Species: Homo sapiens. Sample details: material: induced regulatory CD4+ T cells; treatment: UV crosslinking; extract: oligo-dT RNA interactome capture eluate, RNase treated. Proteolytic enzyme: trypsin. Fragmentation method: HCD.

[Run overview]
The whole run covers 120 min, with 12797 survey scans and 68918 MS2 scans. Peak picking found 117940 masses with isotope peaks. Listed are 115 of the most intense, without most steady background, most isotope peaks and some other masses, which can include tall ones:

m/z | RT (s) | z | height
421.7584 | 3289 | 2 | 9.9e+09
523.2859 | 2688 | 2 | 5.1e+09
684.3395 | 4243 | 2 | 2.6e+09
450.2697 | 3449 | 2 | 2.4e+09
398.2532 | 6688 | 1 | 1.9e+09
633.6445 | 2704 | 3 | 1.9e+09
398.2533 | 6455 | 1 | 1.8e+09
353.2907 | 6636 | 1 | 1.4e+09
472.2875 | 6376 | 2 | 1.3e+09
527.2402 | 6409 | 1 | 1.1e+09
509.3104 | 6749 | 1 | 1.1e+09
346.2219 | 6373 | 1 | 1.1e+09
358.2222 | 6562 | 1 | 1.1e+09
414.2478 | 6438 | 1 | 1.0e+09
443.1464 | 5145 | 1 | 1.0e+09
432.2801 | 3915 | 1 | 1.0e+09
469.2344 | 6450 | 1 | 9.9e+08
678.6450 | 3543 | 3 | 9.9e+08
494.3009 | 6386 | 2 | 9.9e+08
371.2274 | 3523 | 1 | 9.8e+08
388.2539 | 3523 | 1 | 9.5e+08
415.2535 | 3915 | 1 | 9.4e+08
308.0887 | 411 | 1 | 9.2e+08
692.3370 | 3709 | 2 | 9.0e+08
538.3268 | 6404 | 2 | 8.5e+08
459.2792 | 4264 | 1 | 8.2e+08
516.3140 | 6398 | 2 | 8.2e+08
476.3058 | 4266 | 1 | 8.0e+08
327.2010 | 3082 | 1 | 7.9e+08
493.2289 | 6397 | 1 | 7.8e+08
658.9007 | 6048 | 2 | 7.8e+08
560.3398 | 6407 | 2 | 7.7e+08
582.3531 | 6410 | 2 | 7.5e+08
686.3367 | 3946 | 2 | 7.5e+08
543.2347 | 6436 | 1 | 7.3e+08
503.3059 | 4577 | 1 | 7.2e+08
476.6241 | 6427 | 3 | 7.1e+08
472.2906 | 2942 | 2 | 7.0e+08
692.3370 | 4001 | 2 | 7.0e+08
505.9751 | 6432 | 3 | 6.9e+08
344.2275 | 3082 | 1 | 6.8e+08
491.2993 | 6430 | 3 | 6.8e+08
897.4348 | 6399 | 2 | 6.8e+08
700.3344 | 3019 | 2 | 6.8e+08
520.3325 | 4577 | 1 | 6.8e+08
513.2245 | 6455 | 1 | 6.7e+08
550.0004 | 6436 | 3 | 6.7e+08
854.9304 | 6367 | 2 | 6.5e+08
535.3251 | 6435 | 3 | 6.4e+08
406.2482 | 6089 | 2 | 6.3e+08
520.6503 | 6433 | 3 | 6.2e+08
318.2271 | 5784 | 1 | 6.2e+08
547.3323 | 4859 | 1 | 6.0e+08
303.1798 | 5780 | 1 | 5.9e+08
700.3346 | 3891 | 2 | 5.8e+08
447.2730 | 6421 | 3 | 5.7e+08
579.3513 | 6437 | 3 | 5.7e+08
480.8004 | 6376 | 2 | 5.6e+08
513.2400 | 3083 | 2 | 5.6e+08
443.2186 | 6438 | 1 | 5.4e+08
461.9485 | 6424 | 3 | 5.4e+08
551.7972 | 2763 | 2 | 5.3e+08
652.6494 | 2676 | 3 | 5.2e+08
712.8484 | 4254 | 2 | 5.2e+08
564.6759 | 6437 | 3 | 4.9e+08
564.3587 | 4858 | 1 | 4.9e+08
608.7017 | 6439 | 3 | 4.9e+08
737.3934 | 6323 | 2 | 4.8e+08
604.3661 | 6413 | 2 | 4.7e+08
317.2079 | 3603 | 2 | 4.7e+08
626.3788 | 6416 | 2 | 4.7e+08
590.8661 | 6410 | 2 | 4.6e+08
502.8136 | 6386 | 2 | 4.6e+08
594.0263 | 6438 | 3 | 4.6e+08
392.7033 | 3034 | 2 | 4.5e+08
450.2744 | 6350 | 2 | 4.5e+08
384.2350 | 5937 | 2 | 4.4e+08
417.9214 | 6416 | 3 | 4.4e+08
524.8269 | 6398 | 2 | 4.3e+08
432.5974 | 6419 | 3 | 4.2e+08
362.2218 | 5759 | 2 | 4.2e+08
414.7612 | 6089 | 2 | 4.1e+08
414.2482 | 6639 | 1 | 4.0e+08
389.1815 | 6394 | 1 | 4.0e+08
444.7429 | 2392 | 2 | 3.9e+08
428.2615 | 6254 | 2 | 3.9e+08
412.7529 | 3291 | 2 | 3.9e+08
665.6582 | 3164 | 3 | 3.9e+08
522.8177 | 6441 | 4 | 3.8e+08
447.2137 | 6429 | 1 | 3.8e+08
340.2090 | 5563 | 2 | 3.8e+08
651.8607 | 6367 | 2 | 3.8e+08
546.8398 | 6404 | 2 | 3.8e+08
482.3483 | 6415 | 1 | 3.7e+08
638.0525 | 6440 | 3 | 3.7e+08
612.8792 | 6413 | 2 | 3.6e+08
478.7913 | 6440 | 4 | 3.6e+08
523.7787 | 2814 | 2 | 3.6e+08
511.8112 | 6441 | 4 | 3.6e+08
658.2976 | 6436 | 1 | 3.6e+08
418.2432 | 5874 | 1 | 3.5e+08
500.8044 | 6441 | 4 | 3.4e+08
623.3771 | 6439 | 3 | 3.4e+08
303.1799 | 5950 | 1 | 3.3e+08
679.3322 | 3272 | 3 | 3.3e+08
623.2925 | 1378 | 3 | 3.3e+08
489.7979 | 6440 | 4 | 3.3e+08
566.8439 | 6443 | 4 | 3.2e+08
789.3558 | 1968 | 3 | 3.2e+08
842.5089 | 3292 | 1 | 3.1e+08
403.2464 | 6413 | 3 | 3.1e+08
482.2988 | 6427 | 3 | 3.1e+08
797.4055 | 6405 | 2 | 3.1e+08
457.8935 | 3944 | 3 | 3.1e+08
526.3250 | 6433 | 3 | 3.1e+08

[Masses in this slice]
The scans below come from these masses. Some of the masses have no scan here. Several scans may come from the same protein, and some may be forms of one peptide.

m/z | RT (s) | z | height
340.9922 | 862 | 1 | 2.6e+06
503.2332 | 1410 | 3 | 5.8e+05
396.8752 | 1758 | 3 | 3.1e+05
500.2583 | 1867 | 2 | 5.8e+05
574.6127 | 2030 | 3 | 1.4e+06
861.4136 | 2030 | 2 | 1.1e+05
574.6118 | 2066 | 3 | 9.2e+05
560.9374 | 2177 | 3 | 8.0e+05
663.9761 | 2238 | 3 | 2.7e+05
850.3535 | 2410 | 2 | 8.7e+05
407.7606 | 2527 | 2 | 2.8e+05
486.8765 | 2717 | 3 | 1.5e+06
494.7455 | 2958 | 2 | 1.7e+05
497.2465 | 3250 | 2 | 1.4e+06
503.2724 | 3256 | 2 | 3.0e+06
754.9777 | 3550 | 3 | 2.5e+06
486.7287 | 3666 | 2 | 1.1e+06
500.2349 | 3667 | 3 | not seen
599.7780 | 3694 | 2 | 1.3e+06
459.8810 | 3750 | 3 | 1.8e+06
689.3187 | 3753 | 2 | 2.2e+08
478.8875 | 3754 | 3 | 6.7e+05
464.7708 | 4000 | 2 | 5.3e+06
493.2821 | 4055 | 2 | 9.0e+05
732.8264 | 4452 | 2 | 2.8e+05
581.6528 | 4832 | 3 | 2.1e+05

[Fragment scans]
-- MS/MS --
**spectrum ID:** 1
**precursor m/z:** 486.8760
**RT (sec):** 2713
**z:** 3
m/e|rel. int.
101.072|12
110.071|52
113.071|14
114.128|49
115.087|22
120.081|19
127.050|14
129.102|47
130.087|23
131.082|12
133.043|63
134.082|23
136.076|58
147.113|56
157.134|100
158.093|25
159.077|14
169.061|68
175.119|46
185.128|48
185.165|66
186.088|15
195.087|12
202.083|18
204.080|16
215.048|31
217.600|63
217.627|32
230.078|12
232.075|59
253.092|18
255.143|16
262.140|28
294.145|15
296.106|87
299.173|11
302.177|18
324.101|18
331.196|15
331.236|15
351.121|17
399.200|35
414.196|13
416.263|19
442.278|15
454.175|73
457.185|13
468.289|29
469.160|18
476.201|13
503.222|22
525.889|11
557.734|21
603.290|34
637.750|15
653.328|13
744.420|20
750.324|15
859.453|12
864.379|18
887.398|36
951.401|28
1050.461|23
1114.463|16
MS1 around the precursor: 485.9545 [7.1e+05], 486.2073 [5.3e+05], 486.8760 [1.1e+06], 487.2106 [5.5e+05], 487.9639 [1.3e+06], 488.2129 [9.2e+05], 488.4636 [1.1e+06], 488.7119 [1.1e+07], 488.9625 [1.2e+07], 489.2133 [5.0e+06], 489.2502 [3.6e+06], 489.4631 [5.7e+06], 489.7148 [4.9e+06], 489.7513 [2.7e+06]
Ranked matches:
  IAC[+57.0215]YSNM[+15.9949]GFHDK: 99%
Protein: Zinc finger CCCH domain-containing protein 7A (ZC3H7A, Q8IWR0)
Matched peaks:
  110.07 imm H
  120.08 imm F
  129.10 y1-18
  130.09 y1-17
  133.04 imm C(cam)
  136.08 imm Y
  147.11 y1
  157.13 a2
  185.13 b2
  262.14 y2
  399.20 y3
  457.19 internal-GFHD
  476.20 y8^2+
  557.73 y9^2+
  603.29 y5
  637.75 y10^2+
  750.32 y6
  887.40 y8-64
  951.40 y8
  1050.46 y9-64
  1114.46 y9

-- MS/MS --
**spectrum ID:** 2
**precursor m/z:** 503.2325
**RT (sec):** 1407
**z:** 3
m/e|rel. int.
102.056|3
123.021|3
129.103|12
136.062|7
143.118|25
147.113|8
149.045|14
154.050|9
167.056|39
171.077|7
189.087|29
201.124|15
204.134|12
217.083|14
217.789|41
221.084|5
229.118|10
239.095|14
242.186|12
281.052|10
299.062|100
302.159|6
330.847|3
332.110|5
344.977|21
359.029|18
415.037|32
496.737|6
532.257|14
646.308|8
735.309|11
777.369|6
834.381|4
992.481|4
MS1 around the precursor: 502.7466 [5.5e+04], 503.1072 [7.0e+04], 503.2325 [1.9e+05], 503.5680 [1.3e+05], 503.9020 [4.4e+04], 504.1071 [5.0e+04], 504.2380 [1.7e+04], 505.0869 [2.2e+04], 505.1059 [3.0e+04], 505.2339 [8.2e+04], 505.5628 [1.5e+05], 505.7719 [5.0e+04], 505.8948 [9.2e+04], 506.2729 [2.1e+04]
Ranked matches:
  SEDIASQSNKEN[+0.9840]GK: 80%
  SEDIASQSN[+0.9840]KENGK: 15%
The site of the modification is ambiguous.
Protein: Zinc finger CCCH domain-containing protein 7A (ZC3H7A, Q8IWR0)
Matched peaks (best match):
  102.06 imm E
  129.10 y1-18
  147.11 y1
  189.09 a2
  204.13 y2
  217.08 b2
  332.11 b3
  496.74 y9^2+
  532.26 y10^2+
  646.31 y12^2+
  777.37 y7

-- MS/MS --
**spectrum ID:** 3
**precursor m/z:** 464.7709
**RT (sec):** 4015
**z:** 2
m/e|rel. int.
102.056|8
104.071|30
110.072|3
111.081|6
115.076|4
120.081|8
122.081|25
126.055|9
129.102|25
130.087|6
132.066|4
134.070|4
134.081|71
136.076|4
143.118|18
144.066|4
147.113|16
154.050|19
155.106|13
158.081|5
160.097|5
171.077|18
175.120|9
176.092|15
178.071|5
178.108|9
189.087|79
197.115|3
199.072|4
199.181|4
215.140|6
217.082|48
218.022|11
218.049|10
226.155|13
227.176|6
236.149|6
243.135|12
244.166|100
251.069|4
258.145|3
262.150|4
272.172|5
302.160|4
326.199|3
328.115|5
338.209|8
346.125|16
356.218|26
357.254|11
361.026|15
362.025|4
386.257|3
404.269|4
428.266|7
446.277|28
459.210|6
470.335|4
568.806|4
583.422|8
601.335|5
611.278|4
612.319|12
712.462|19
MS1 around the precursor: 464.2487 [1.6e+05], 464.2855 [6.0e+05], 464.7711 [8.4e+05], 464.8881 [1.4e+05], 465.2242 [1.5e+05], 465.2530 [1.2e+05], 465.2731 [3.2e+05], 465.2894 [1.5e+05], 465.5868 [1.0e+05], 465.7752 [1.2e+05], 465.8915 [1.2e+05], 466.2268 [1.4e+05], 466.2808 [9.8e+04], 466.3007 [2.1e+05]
Ranked matches:
  SEEILIPK: 99%
Protein: Zinc finger CCCH domain-containing protein 7A (ZC3H7A, Q8IWR0)
Matched peaks:
  102.06 imm E
  129.10 y1-18
  130.09 y1-17
  147.11 y1
  189.09 a2
  199.07 b2-18
  217.08 b2
  226.16 y2-18
  244.17 y2
  328.12 b3-18
  338.21 internal-EIL-18
  346.13 b3
  356.22 internal-EIL
  357.25 y3
  459.21 b4
  470.34 y4
  583.42 y5
  712.46 y6

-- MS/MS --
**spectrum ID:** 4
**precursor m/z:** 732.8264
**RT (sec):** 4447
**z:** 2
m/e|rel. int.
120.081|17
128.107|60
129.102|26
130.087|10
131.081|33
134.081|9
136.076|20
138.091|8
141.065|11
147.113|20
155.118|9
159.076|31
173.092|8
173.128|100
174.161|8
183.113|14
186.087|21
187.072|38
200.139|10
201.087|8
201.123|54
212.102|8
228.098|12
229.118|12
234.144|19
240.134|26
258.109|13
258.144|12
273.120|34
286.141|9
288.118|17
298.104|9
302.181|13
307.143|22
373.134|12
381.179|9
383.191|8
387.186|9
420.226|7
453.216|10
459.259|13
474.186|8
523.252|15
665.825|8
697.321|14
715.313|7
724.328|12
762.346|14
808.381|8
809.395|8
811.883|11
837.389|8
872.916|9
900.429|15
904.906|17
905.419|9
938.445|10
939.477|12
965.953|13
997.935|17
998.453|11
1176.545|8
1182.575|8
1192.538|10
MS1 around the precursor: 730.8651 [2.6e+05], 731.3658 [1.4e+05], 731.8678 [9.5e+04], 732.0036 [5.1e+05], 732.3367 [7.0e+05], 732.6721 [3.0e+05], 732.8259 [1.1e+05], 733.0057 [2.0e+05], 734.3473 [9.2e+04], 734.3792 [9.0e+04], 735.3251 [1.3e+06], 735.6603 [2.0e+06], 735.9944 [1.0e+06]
Ranked matches:
  [+57.0215]-TNYEGPYYIC[+57.0215]K: 85%
Protein: Zinc finger CCCH domain-containing protein 7A (ZC3H7A, Q8IWR0)
Matched peaks:
  129.10 y1-18
  130.09 y1-17
  131.08 a1
  136.08 imm Y
  147.11 y1
  159.08 b1
  273.12 b2
  307.14 y2
  420.23 y3
  900.43 y7
  1192.54 y9

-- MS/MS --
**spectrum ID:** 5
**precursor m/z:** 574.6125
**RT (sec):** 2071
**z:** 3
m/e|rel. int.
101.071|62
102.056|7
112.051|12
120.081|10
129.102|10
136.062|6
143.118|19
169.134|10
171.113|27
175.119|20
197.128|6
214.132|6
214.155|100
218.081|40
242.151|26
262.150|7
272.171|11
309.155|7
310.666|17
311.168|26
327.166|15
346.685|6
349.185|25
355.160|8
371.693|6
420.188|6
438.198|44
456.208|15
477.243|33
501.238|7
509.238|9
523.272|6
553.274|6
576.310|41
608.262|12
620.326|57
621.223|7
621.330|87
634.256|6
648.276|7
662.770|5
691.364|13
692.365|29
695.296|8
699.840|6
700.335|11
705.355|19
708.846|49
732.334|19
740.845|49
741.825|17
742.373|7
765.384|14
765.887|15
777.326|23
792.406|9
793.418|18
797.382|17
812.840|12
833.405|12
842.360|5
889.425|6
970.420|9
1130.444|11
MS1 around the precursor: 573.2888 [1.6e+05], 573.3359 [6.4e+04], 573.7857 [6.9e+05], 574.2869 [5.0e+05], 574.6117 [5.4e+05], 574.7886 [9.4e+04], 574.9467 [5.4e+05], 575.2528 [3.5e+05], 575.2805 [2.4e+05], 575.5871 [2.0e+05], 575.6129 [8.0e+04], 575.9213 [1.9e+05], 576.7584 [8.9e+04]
Ranked matches:
  [+57.0215]-ALSRQEM[+15.9949]QEVQSSR: 85%
Protein: Heterogeneous nuclear ribonucleoproteins A2/B1 (HNRNPA2B1, P22626)
Matched peaks:
  101.07 a1
  102.06 imm E
  175.12 y1
  214.16 a2
  242.15 b2
  262.15 y2
  311.17 b3-18
  349.19 y3
  371.69 b6^2+
  477.24 y4
  509.24 b8^2+
  576.31 y5
  705.36 y6
  708.85 y12-64^2+
  732.33 y12-17^2+
  740.85 y12^2+
  742.37 b6
  765.38 y13-64^2+
  765.89 y13-64^2+ iso1
  797.38 y13^2+
  833.41 y7
  889.43 b7

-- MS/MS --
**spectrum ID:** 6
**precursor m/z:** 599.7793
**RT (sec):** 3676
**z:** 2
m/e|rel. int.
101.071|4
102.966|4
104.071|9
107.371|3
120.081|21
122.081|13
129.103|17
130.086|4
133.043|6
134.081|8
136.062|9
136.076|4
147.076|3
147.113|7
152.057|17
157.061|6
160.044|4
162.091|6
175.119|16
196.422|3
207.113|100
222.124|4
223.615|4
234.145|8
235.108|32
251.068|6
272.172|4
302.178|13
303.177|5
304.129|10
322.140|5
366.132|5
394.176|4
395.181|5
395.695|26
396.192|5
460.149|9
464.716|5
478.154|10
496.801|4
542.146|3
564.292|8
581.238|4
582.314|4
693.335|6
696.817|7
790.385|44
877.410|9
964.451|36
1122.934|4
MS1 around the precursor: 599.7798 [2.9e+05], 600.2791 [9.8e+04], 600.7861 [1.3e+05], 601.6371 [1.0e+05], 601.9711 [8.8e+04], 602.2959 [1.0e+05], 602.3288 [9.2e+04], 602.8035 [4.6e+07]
Ranked matches:
  SFSSPENFQR: 99%
Protein: RNA-binding protein 7 (RBM7, Q9Y580)
Matched peaks:
  101.07 imm Q
  120.08 imm F
  175.12 y1
  207.11 a2
  235.11 b2
  303.18 y2
  304.13 b3-18
  322.14 b3
  395.70 y6^2+
  564.29 y4
  693.34 y5
  790.39 y6
  877.41 y7
  964.45 y8

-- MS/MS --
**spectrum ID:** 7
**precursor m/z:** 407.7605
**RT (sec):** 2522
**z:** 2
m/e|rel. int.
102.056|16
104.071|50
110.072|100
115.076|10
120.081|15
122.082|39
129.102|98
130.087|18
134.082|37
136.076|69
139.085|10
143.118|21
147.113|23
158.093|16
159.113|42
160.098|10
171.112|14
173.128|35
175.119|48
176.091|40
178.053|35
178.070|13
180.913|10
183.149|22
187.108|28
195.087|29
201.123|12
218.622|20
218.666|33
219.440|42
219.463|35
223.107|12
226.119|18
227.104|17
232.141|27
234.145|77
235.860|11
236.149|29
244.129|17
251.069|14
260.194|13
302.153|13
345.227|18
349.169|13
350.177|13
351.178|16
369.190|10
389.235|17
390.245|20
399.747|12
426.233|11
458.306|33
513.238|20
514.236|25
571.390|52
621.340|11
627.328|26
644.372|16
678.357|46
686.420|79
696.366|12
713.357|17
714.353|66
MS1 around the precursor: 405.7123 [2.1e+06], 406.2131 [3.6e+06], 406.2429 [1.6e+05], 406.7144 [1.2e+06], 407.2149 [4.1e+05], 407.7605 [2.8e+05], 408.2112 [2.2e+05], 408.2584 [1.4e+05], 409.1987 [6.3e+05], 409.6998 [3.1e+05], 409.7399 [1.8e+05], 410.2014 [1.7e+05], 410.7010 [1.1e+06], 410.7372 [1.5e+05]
Ranked matches:
  KDILIGR: 99%
Protein: Zinc finger CCCH domain-containing protein 7A (ZC3H7A, Q8IWR0)
Matched peaks:
  158.09 y1-17
  175.12 y1
  226.12 b2-18
  227.10 b2-17
  232.14 y2
  244.13 b2
  345.23 y3
  458.31 y4
  571.39 y5
  686.42 y6

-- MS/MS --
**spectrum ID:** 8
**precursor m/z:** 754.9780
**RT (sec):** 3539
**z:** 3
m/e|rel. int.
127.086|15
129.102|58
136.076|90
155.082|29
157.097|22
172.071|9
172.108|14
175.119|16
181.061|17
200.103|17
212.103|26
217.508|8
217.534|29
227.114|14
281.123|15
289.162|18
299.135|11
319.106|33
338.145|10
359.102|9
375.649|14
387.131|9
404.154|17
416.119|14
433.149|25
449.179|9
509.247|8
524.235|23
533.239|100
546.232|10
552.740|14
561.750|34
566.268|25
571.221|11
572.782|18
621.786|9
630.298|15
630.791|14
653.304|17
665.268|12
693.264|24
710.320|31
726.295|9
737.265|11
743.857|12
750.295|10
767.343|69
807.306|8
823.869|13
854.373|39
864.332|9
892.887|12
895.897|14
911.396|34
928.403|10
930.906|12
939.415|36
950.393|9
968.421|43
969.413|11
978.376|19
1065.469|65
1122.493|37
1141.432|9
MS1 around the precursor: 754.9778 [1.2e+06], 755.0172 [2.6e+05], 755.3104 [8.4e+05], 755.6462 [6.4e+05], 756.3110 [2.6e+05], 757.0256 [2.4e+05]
Ranked matches:
  [+57.0215]-NM[+15.9949]GGPYGGGNYGPGGSGGSGGYGGR: 80%
Protein: Heterogeneous nuclear ribonucleoproteins A2/B1 (HNRNPA2B1, P22626), if the peptide is right
Matched peaks:
  127.09 internal-GP-28
  136.08 imm Y
  155.08 internal-GP
  172.07 b1
  175.12 y1
  212.10 internal-GGP
  289.16 y3
  299.14 internal-PGGS
  319.11 b2
  359.10 b3-17
  416.12 b4-17
  433.15 b4
  509.25 y5
  524.24 y13-18^2+
  533.24 y13^2+
  546.23 internal-PYGGGN
  552.74 y14-18^2+
  561.75 y14^2+
  566.27 y6
  653.30 y7
  665.27 a6
  693.26 b6
  710.32 y8
  750.30 b7
  767.34 y9
  807.31 b8
  854.37 y10
  864.33 b9
  911.40 y11
  968.42 y12
  978.38 b10
  1065.47 y13
  1122.49 y14
  1141.43 b11

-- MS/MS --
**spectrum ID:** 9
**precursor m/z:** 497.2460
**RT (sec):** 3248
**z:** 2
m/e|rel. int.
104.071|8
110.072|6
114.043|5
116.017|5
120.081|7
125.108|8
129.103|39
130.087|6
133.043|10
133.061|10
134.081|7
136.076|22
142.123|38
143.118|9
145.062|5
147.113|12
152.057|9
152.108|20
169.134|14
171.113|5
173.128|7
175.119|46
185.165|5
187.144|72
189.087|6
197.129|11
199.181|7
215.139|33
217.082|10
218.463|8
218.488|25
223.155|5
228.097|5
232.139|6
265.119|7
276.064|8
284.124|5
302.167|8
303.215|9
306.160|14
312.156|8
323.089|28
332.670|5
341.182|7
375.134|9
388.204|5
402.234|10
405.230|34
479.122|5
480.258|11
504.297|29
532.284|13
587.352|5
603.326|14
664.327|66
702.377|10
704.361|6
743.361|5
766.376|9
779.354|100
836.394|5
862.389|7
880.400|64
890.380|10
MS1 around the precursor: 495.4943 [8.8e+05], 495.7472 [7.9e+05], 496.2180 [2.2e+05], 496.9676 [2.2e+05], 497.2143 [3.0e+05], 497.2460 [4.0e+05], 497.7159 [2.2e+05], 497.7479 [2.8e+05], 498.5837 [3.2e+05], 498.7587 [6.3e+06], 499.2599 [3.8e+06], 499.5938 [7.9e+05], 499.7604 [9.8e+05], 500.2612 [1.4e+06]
Ranked matches:
  LTDC[+57.0215]VVMR: 99%
Protein: Heterogeneous nuclear ribonucleoproteins A2/B1 (HNRNPA2B1, P22626) (or a close relative)
Matched peaks:
  133.04 imm C(cam)
  175.12 y1
  187.14 a2
  189.09 internal-TD-28
  197.13 b2-18
  215.14 b2
  217.08 internal-TD
  276.06 internal-DC[+57.0215]
  306.16 y2
  312.16 b3-18
  332.67 y5^2+
  375.13 internal-DC[+57.0215]V
  388.20 y3-17
  405.23 y3
  504.30 y4
  664.33 y5
  779.35 y6
  862.39 y7-18
  880.40 y7

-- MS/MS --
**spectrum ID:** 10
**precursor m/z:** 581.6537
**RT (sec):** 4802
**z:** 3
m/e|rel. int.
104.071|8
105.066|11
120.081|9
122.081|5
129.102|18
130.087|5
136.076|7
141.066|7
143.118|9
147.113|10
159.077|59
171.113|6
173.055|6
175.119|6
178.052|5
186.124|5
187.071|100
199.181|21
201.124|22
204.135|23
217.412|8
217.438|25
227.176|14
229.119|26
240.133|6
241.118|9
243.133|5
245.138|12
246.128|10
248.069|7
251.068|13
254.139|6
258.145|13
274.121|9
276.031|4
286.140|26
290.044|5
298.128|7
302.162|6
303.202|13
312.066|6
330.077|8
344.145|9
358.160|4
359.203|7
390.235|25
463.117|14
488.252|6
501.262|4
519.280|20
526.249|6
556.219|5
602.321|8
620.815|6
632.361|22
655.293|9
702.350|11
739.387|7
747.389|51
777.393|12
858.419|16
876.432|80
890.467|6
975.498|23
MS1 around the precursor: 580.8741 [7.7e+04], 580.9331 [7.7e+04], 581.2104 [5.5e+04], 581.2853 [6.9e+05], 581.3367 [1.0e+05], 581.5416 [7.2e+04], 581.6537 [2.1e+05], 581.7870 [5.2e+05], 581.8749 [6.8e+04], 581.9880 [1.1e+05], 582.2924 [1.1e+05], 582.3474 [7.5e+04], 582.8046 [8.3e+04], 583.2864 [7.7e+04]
Ranked matches: no peptide assigned
Several fragments fit a peptide of similar m/z: DAVEDLESVGK, charge 2, m/z 581.28; its peaks: y1 147.11, b2 187.07, y2 204.14, b3 286.14, y3 303.20, y4 390.24, y5 519.28, y6 632.36, y7 747.39, y8 876.43, y9 975.50

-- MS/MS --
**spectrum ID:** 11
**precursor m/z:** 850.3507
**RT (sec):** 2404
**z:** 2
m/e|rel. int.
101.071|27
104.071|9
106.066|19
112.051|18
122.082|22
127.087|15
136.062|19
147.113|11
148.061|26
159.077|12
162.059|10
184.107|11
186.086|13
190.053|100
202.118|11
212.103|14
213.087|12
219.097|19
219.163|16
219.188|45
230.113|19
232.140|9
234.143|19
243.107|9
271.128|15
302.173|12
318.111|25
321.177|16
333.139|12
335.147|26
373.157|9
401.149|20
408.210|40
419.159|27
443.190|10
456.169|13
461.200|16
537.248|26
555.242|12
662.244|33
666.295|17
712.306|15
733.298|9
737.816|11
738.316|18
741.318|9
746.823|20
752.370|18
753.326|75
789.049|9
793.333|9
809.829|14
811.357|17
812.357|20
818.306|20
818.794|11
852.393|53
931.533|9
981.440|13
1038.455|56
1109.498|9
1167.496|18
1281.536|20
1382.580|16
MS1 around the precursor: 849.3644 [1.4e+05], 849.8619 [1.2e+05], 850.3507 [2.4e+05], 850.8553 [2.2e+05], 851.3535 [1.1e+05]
Ranked matches:
  [+42.0106]-M[+15.9949]QTNEGEVSEESSSK: 99%
Protein: Isoform 3 of Trinucleotide repeat-containing gene 6B protein (TNRC6B, Q9UPQ9-2)
Matched peaks:
  101.07 imm Q
  147.11 y1
  162.06 a1
  190.05 b1
  202.12 internal-QT-28
  212.10 internal-QT-18
  230.11 internal-QT
  234.14 y2
  318.11 b2
  321.18 y3
  401.15 b3-18
  408.21 y4
  419.16 b3
  537.25 y5
  662.24 b5
  666.30 y6
  746.82 y14-18^2+
  753.33 y7
  852.39 y8
  981.44 y9
  1038.46 y10
  1167.50 y11
  1281.54 y12
  1382.58 y13

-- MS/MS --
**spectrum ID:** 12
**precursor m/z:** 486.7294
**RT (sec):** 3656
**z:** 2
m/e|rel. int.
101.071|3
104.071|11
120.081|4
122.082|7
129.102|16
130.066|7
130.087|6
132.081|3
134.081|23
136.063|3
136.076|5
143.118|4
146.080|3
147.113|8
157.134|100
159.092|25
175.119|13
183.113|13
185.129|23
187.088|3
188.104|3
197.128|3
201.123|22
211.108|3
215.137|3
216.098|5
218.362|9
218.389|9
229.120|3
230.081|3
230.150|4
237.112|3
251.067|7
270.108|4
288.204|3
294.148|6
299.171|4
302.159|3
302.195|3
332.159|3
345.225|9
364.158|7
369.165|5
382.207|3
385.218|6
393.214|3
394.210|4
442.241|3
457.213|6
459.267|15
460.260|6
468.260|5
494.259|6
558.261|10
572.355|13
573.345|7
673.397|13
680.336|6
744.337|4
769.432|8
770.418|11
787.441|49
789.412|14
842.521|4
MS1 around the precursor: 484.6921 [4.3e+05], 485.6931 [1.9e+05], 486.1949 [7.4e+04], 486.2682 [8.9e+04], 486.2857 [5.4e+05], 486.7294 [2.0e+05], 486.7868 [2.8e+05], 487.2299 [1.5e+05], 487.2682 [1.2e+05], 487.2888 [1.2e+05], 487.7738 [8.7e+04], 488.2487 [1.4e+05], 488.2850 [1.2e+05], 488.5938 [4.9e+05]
Ranked matches:
  EVWTYM[+15.9949]K: 99%
Protein: Zinc finger CCCH domain-containing protein 7A (ZC3H7A, Q8IWR0)
Matched peaks:
  129.10 y1-18
  130.09 y1-17
  136.08 imm Y
  147.11 y1
  159.09 imm W
  201.12 a2
  211.11 b2-18
  229.12 b2
  230.15 y2-64
  294.15 y2
  364.16 y5-17^2+
  393.21 y3-64
  457.21 y3
  494.26 y4-64
  558.26 y4
  744.34 y5

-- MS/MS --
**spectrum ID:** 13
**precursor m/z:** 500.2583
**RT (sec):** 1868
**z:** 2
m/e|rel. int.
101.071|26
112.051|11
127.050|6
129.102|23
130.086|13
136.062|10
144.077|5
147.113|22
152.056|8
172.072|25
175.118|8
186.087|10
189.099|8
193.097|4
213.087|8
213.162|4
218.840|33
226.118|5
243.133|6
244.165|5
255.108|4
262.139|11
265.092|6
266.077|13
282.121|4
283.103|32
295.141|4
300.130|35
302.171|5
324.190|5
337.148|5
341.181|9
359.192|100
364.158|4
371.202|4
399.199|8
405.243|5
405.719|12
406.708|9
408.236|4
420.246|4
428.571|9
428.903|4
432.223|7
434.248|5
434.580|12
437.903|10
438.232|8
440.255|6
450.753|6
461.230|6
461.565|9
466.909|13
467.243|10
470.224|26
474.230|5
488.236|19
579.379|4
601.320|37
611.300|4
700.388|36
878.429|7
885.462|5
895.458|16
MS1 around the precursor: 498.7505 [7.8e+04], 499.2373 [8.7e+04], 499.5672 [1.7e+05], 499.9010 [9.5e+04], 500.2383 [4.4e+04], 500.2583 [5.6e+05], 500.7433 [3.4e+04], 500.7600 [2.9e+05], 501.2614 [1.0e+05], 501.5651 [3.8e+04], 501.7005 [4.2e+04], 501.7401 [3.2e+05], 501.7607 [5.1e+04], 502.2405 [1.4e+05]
Ranked matches:
  NGQVIEPDK: 99%
Protein: Zinc finger CCCH domain-containing protein 7A (ZC3H7A, Q8IWR0)
Matched peaks:
  101.07 imm Q
  129.10 y1-18
  130.09 y1-17
  144.08 a2
  147.11 y1
  172.07 b2
  186.09 internal-GQ
  213.09 internal-PD
  213.16 internal-VI
  243.13 internal-IE
  262.14 y2
  282.12 b3-18
  283.10 b3-17
  300.13 b3
  341.18 y3-18
  359.19 y3
  371.20 a4
  399.20 b4
  405.72 y7-18^2+
  470.22 y4-18
  488.24 y4
  601.32 y5
  700.39 y6
  885.46 y8

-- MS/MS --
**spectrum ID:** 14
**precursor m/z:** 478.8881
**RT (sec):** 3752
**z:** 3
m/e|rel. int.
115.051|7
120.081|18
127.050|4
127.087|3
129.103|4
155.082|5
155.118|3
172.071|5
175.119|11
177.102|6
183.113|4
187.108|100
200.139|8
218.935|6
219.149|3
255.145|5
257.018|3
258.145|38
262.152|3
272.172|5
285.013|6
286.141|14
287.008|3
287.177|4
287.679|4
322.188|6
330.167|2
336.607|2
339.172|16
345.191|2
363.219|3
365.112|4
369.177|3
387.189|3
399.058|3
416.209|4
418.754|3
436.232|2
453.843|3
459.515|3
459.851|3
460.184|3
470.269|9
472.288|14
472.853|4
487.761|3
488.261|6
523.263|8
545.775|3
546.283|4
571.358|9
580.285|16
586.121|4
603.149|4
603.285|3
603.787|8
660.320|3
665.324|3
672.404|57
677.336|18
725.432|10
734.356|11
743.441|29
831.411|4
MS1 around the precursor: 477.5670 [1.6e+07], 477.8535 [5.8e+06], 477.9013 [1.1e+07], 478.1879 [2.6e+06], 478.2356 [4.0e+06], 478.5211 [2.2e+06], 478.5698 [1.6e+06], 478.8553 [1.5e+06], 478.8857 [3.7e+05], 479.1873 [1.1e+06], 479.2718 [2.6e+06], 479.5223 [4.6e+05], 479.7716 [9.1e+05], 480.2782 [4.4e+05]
Ranked matches:
  [+57.0215]-GGGGNFGPGPGSNFR: 65%
Protein: Heterogeneous nuclear ribonucleoproteins A2/B1 (HNRNPA2B1, P22626), if the peptide is right
Matched peaks:
  115.05 b1
  120.08 imm F
  172.07 b2
  175.12 y1
  322.19 y2
  330.17 y6-18^2+
  339.17 y6^2+
  416.21 y8^2+
  436.23 y3
  523.26 y4
  580.29 y5
  603.79 y12^2+
  677.34 y6
  734.36 y7
  831.41 y8

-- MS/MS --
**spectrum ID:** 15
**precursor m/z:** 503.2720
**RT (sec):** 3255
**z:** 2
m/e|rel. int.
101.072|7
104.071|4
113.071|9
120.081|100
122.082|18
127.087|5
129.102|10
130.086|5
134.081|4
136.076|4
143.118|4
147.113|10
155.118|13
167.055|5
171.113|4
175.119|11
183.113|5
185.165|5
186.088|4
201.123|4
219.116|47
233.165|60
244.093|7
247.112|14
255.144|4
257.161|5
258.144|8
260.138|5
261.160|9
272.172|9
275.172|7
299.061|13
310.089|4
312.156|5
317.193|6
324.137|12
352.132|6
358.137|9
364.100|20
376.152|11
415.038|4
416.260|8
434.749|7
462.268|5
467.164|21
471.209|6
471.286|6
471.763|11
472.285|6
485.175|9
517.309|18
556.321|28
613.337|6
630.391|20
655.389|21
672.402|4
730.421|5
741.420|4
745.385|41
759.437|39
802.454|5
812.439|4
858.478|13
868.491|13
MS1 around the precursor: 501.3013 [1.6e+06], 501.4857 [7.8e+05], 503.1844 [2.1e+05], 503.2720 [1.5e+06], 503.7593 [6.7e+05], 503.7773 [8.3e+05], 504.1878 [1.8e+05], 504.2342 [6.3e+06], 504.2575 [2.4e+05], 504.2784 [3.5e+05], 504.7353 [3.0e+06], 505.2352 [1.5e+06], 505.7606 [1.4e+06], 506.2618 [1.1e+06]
Ranked matches:
  M[+15.9949]VELTVAAR: 99%
Protein: Selenocysteine insertion sequence-binding protein 2 (SECISBP2, Q96T21)
Matched peaks:
  175.12 y1
  183.11 b2-64
  219.12 a2
  247.11 b2
  312.16 b3-64
  317.19 y3
  376.15 b3
  416.26 y4
  517.31 y5
  630.39 y6
  741.42 y7-18
  759.44 y7

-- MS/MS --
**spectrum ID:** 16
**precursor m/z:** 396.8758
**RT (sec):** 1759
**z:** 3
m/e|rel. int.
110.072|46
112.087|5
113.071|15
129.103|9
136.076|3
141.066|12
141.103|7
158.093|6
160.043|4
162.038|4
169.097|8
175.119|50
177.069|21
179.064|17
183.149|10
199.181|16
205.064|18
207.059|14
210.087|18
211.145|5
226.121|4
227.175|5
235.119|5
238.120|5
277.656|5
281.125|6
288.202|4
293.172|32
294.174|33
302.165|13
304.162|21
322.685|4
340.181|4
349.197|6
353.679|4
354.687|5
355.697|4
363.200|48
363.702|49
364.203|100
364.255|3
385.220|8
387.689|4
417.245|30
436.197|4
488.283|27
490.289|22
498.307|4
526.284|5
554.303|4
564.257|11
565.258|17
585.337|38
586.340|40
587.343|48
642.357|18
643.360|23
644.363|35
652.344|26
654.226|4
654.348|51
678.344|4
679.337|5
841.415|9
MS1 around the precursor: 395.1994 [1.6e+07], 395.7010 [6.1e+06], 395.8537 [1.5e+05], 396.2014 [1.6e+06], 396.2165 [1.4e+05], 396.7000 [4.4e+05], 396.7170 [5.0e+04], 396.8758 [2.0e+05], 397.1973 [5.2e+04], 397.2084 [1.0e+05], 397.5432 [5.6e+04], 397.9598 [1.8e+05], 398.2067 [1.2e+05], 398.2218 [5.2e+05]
Ranked matches:
  HPLEGTHELR: 99%
Protein: Zinc finger CCCH domain-containing protein 7A (ZC3H7A, Q8IWR0)
Matched peaks:
  110.07 imm H
  112.09 imm R-17
  158.09 y1-17
  175.12 y1
  235.12 b2
  277.66 y4^2+
  288.20 y2
  417.25 y3
  526.28 y9^2+
  554.30 y4
  841.42 y7

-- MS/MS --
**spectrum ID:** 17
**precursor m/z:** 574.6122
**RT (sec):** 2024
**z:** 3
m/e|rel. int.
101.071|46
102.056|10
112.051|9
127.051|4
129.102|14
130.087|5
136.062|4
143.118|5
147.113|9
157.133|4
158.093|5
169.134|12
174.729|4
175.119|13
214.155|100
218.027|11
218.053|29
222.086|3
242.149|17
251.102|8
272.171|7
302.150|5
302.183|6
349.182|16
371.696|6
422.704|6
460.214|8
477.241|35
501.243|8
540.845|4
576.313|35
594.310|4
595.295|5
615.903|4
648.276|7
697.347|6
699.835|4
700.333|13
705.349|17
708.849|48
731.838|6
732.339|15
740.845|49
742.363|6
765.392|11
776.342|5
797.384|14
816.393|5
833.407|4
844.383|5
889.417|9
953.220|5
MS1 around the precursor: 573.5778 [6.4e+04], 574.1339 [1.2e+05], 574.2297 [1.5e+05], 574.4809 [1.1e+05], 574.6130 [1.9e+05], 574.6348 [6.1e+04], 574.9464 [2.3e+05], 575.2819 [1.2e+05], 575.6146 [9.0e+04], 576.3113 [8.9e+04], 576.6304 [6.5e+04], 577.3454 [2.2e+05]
The same precursor as scan 5. The peaks in common include that scan's y1, y3, y4, y5, y6, y7, y12^2+ and y13^2+.
Ranked matches:
  [+57.0215]-ALSRQEM[+15.9949]QEVQSSR: 85%
Protein: Heterogeneous nuclear ribonucleoproteins A2/B1 (HNRNPA2B1, P22626)
Matched peaks:
  101.07 a1
  102.06 imm E
  158.09 y1-17
  175.12 y1
  214.16 a2
  242.15 b2
  349.18 y3
  371.70 b6^2+
  460.21 y4-17
  477.24 y4
  501.24 internal-SRQE
  576.31 y5
  705.35 y6
  708.85 y12-64^2+
  731.84 y12-18^2+
  740.85 y12^2+
  797.38 y13^2+
  833.41 y7
  889.42 b7

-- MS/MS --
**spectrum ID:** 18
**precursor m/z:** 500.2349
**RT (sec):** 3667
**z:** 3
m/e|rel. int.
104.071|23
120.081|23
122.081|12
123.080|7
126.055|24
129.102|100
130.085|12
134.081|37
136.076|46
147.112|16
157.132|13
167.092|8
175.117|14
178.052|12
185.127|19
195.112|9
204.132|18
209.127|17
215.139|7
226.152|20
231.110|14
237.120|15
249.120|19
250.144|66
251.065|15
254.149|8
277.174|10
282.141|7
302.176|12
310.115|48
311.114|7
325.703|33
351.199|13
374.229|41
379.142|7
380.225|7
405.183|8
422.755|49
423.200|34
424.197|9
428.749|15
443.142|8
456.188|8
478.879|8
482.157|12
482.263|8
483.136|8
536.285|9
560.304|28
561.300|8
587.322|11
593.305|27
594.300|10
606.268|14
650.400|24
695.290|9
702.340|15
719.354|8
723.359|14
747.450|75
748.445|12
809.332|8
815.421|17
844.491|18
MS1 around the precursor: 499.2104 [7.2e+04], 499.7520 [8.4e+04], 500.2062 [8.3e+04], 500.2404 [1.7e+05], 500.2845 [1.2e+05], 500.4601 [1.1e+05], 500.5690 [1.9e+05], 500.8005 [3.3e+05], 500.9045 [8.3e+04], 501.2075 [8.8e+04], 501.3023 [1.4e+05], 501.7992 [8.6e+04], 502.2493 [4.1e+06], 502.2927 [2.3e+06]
Ranked matches:
  DH[+57.0215]LIGPNDNDFGK: 50%
  [+57.0215]-DHLIGPNDNDFGK: 20%
  D[+57.0215]HLIGPNDNDFGK: 5%
The site of the modification is ambiguous.
Protein: Zinc finger CCCH domain-containing protein 7A (ZC3H7A, Q8IWR0), if the peptide is right
Matched peaks (best match):
  120.08 imm F
  129.10 y1-18
  130.09 y1-17
  147.11 y1
  204.13 y2
  310.12 b2
  351.20 y3
  405.18 y7^2+
  423.20 b3
  536.29 b4
  593.31 b5
  695.29 y6
  809.33 y7

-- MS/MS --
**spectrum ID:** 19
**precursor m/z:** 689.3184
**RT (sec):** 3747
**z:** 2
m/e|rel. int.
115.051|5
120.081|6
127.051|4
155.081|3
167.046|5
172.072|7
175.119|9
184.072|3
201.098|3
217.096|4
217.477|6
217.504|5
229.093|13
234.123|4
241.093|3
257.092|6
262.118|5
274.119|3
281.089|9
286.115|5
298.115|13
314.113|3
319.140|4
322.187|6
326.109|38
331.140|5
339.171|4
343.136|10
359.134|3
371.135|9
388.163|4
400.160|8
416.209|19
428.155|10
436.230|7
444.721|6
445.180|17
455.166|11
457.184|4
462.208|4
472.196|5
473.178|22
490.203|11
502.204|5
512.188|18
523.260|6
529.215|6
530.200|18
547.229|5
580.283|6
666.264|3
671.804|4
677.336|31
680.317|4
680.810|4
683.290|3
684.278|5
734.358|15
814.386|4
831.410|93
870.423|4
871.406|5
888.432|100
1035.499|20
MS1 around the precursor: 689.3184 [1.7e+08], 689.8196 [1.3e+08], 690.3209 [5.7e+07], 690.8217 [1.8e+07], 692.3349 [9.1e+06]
Ranked matches:
  GGGGNFGPGPGSNFR: 99%
Protein: Heterogeneous nuclear ribonucleoproteins A2/B1 (HNRNPA2B1, P22626)
Matched peaks:
  115.05 b2
  120.08 imm F
  155.08 internal-GP
  172.07 b3
  175.12 y1
  201.10 a4
  229.09 b4
  234.12 internal-NF-28
  262.12 internal-NF
  286.12 internal-GGGN
  319.14 internal-GNF
  322.19 y2
  326.11 b5-17
  343.14 b5
  416.21 y8^2+
  436.23 y3
  444.72 y9^2+
  462.21 a6
  472.20 b6-18
  473.18 b6-17
  490.20 b6
  523.26 y4
  529.22 b7-18
  530.20 b7-17
  547.23 b7
  580.28 y5
  677.34 y6
  680.32 p-18^2+
  680.81 p-17^2+
  683.29 b9-18
  684.28 b9-17
  734.36 y7
  814.39 y8-17
  831.41 y8
  870.42 y9-18
  871.41 y9-17
  888.43 y9
  1035.50 y10

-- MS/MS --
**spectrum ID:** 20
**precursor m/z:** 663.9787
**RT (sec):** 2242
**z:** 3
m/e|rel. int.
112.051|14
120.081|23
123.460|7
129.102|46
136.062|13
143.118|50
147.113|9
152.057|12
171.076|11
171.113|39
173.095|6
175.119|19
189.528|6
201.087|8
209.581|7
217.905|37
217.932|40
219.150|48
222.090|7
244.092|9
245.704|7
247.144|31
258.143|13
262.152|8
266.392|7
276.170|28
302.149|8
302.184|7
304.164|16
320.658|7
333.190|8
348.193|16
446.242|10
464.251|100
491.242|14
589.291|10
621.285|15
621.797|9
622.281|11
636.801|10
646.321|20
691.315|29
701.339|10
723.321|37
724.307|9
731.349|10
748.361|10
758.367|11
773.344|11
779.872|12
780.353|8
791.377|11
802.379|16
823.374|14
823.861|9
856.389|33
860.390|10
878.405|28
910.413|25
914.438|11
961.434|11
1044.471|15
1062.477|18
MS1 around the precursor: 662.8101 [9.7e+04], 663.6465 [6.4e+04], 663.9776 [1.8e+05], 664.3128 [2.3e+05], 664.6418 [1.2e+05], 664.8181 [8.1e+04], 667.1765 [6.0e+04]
Ranked matches:
  VASSSLGM[+15.9949]GPQHAM[+15.9949]QTAER: 40%
Protein: DNA topoisomerase 3-beta-1 (TOP3B, O95985), if the peptide is right
Matched peaks:
  143.12 a2
  171.11 b2
  175.12 y1
  258.14 b3
  304.16 y2
  589.29 y11-64^2+
  621.29 y11^2+
  691.32 y13-64^2+
  723.32 y13^2+
  731.35 b8-18
  779.87 y14^2+
  791.38 y15-64^2+
  823.37 y15^2+
  878.41 y17-64^2+
  910.41 y17^2+

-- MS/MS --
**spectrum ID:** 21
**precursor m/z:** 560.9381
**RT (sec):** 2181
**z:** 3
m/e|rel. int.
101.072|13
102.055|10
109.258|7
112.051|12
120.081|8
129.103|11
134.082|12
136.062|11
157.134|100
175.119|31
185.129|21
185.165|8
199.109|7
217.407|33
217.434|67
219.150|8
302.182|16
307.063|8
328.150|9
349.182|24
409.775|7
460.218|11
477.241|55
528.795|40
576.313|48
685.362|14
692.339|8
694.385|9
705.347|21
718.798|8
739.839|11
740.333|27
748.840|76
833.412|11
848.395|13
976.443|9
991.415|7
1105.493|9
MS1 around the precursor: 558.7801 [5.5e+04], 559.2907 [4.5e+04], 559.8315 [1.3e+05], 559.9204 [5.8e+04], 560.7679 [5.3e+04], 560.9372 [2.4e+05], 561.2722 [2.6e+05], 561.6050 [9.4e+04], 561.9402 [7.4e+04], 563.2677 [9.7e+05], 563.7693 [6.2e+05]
Against scan 17, the neutral mass is about 41.02 Da lighter. The peaks in common include that scan's y1, y3, y4, y5, y6 and y7. Moved by the same mass: that scan's b7 to 848.40.
Ranked matches:
  ALSRQEM[+31.9898]QEVQSSR: 90%
Protein: Heterogeneous nuclear ribonucleoproteins A2/B1 (HNRNPA2B1, P22626)
Matched peaks:
  101.07 imm Q
  102.06 imm E
  157.13 a2
  175.12 y1
  185.13 b2
  349.18 y3
  460.22 y4-17
  477.24 y4
  576.31 y5
  685.36 b6
  705.35 y6
  739.84 y12-18^2+
  740.33 y12-17^2+
  748.84 y12^2+
  833.41 y7
  848.40 b7
  976.44 b8
  1105.49 b9

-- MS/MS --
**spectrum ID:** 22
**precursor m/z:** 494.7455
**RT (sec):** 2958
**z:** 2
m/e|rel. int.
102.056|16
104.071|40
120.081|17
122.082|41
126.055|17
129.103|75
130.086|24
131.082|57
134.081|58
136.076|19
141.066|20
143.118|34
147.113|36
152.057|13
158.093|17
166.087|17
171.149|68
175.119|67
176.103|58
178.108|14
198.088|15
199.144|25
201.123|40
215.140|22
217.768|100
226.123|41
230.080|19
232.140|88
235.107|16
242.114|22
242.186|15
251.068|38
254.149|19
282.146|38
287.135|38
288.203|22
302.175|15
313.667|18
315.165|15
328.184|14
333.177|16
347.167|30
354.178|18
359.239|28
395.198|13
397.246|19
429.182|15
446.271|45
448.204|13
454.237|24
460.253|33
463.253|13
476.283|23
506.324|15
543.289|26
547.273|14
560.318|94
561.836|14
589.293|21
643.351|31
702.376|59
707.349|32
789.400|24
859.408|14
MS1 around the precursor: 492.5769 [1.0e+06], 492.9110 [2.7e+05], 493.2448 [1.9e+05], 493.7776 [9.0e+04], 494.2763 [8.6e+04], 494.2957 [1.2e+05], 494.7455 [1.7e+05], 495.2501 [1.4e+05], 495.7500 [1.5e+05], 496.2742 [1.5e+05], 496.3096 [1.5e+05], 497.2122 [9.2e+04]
Ranked matches:
  [-17.0265]-QAVM[+15.9949]NSALR: 99%
Protein: RNA-binding protein 7 (RBM7, Q9Y580)
Matched peaks:
  158.09 y1-17
  175.12 y1
  254.15 a3
  282.15 b3
  288.20 y2
  354.18 y6^2+
  359.24 y3
  395.20 y7-17^2+
  429.18 b4
  446.27 y4
  543.29 y5-17
  560.32 y5
  643.35 y6-64
  707.35 y6
  789.40 y7-17

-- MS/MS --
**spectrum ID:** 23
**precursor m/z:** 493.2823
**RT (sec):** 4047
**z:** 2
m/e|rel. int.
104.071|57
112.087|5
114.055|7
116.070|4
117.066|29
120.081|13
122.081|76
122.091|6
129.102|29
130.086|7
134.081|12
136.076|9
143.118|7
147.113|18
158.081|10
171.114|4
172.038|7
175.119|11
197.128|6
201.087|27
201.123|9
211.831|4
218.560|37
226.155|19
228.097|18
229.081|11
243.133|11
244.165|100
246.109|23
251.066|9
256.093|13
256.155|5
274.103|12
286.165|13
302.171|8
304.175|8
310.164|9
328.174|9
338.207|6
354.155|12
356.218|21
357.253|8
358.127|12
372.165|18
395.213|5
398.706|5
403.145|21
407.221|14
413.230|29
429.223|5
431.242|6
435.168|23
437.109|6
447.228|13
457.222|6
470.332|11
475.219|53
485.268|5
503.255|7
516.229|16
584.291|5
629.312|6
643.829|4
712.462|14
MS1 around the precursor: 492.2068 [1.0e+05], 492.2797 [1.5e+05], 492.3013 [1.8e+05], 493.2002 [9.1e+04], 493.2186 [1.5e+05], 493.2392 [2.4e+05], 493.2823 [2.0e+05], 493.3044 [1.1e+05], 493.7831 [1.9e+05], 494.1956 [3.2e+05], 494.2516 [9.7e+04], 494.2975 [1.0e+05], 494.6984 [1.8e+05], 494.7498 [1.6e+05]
Compared with scan 3, the neutral mass is about 57.02 Da heavier. Shared peaks include scan 3's y1, y2, y3, y4 and y6. Shifted by that mass: that scan's b2 to 274.10, b3 to 403.15, b4 to 516.23.
Ranked matches:
  [+57.0215]-SEEILIPK: 70%
Protein: Zinc finger CCCH domain-containing protein 7A (ZC3H7A, Q8IWR0), if the peptide is right
Matched peaks:
  117.07 a1
  129.10 y1-18
  130.09 y1-17
  147.11 y1
  226.16 y2-18
  244.17 y2
  246.11 a2
  256.09 b2-18
  274.10 b2
  338.21 internal-EIL-18
  356.22 internal-EIL
  357.25 y3
  403.15 b3
  470.33 y4
  516.23 b4
  629.31 b5
  712.46 y6

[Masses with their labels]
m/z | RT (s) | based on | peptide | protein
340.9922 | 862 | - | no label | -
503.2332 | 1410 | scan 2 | SEDIASQSNKEN[+0.9840]GK (site uncertain) | ZC3H7A
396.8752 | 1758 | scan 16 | HPLEGTHELR | ZC3H7A
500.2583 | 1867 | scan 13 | NGQVIEPDK | ZC3H7A
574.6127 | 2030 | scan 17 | [+57.0215]-ALSRQEM[+15.9949]QEVQSSR | HNRNPA2B1
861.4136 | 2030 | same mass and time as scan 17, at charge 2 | [+57.0215]-ALSRQEM[+15.9949]QEVQSSR | HNRNPA2B1
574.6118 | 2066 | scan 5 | [+57.0215]-ALSRQEM[+15.9949]QEVQSSR | HNRNPA2B1
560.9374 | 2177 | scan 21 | ALSRQEM[+31.9898]QEVQSSR | HNRNPA2B1
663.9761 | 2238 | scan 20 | VASSSLGM[+15.9949]GPQHAM[+15.9949]QTAER (only a guess) | TOP3B, if the peptide is right
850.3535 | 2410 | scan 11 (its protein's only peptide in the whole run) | [+42.0106]-M[+15.9949]QTNEGEVSEESSSK | TNRC6B (rests on one peptide)
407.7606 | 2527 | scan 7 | KDILIGR | ZC3H7A
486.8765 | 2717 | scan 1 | IAC[+57.0215]YSNM[+15.9949]GFHDK | ZC3H7A
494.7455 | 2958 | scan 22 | [-17.0265]-QAVM[+15.9949]NSALR | RBM7
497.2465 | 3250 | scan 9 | LTDC[+57.0215]VVMR | HNRNPA2B1 (or a close relative)
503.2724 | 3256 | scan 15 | M[+15.9949]VELTVAAR | SECISBP2
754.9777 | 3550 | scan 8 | [+57.0215]-NM[+15.9949]GGPYGGGNYGPGGSGGSGGYGGR (uncertain) | HNRNPA2B1, if the peptide is right
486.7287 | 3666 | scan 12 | EVWTYM[+15.9949]K | ZC3H7A
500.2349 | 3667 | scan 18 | DH[+57.0215]LIGPNDNDFGK (only a guess) | ZC3H7A, if the peptide is right
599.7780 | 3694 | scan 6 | SFSSPENFQR | RBM7
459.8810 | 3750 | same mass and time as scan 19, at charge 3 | GGGGNFGPGPGSNFR | HNRNPA2B1
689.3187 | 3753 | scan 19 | GGGGNFGPGPGSNFR | HNRNPA2B1
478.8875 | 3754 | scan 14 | [+57.0215]-GGGGNFGPGPGSNFR (uncertain) | HNRNPA2B1, if the peptide is right
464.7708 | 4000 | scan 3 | SEEILIPK | ZC3H7A
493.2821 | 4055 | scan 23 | [+57.0215]-SEEILIPK (uncertain) | ZC3H7A, if the peptide is right
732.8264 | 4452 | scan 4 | [+57.0215]-TNYEGPYYIC[+57.0215]K | ZC3H7A
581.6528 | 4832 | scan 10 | no label | -

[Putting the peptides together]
- Scans 1, 2, 3, 4, 7, 12, 13 and 16: 8 peptides of Zinc finger CCCH domain-containing protein 7A (ZC3H7A, Q8IWR0). These scans cover residues 78-85, 96-107, 434-443, 472-478, 497-507, 718-726, 800-806 and 829-842 of its 971 residues. Scans 18 and 23 may belong here too.
- Scans 5, 9, 17, 19 and 21: 3 peptides of Heterogeneous nuclear ribonucleoproteins A2/B1 (HNRNPA2B1, P22626). These scans cover residues 47-54, 187-200 and 214-228 of its 353 residues. 1 of the peptides could also come from a close relative. Scans 8 and 14 may belong here too.
- Scans 6 and 22: 2 peptides of RNA-binding protein 7 (RBM7, Q9Y580). These scans cover residues 134-152 of its 266 residues.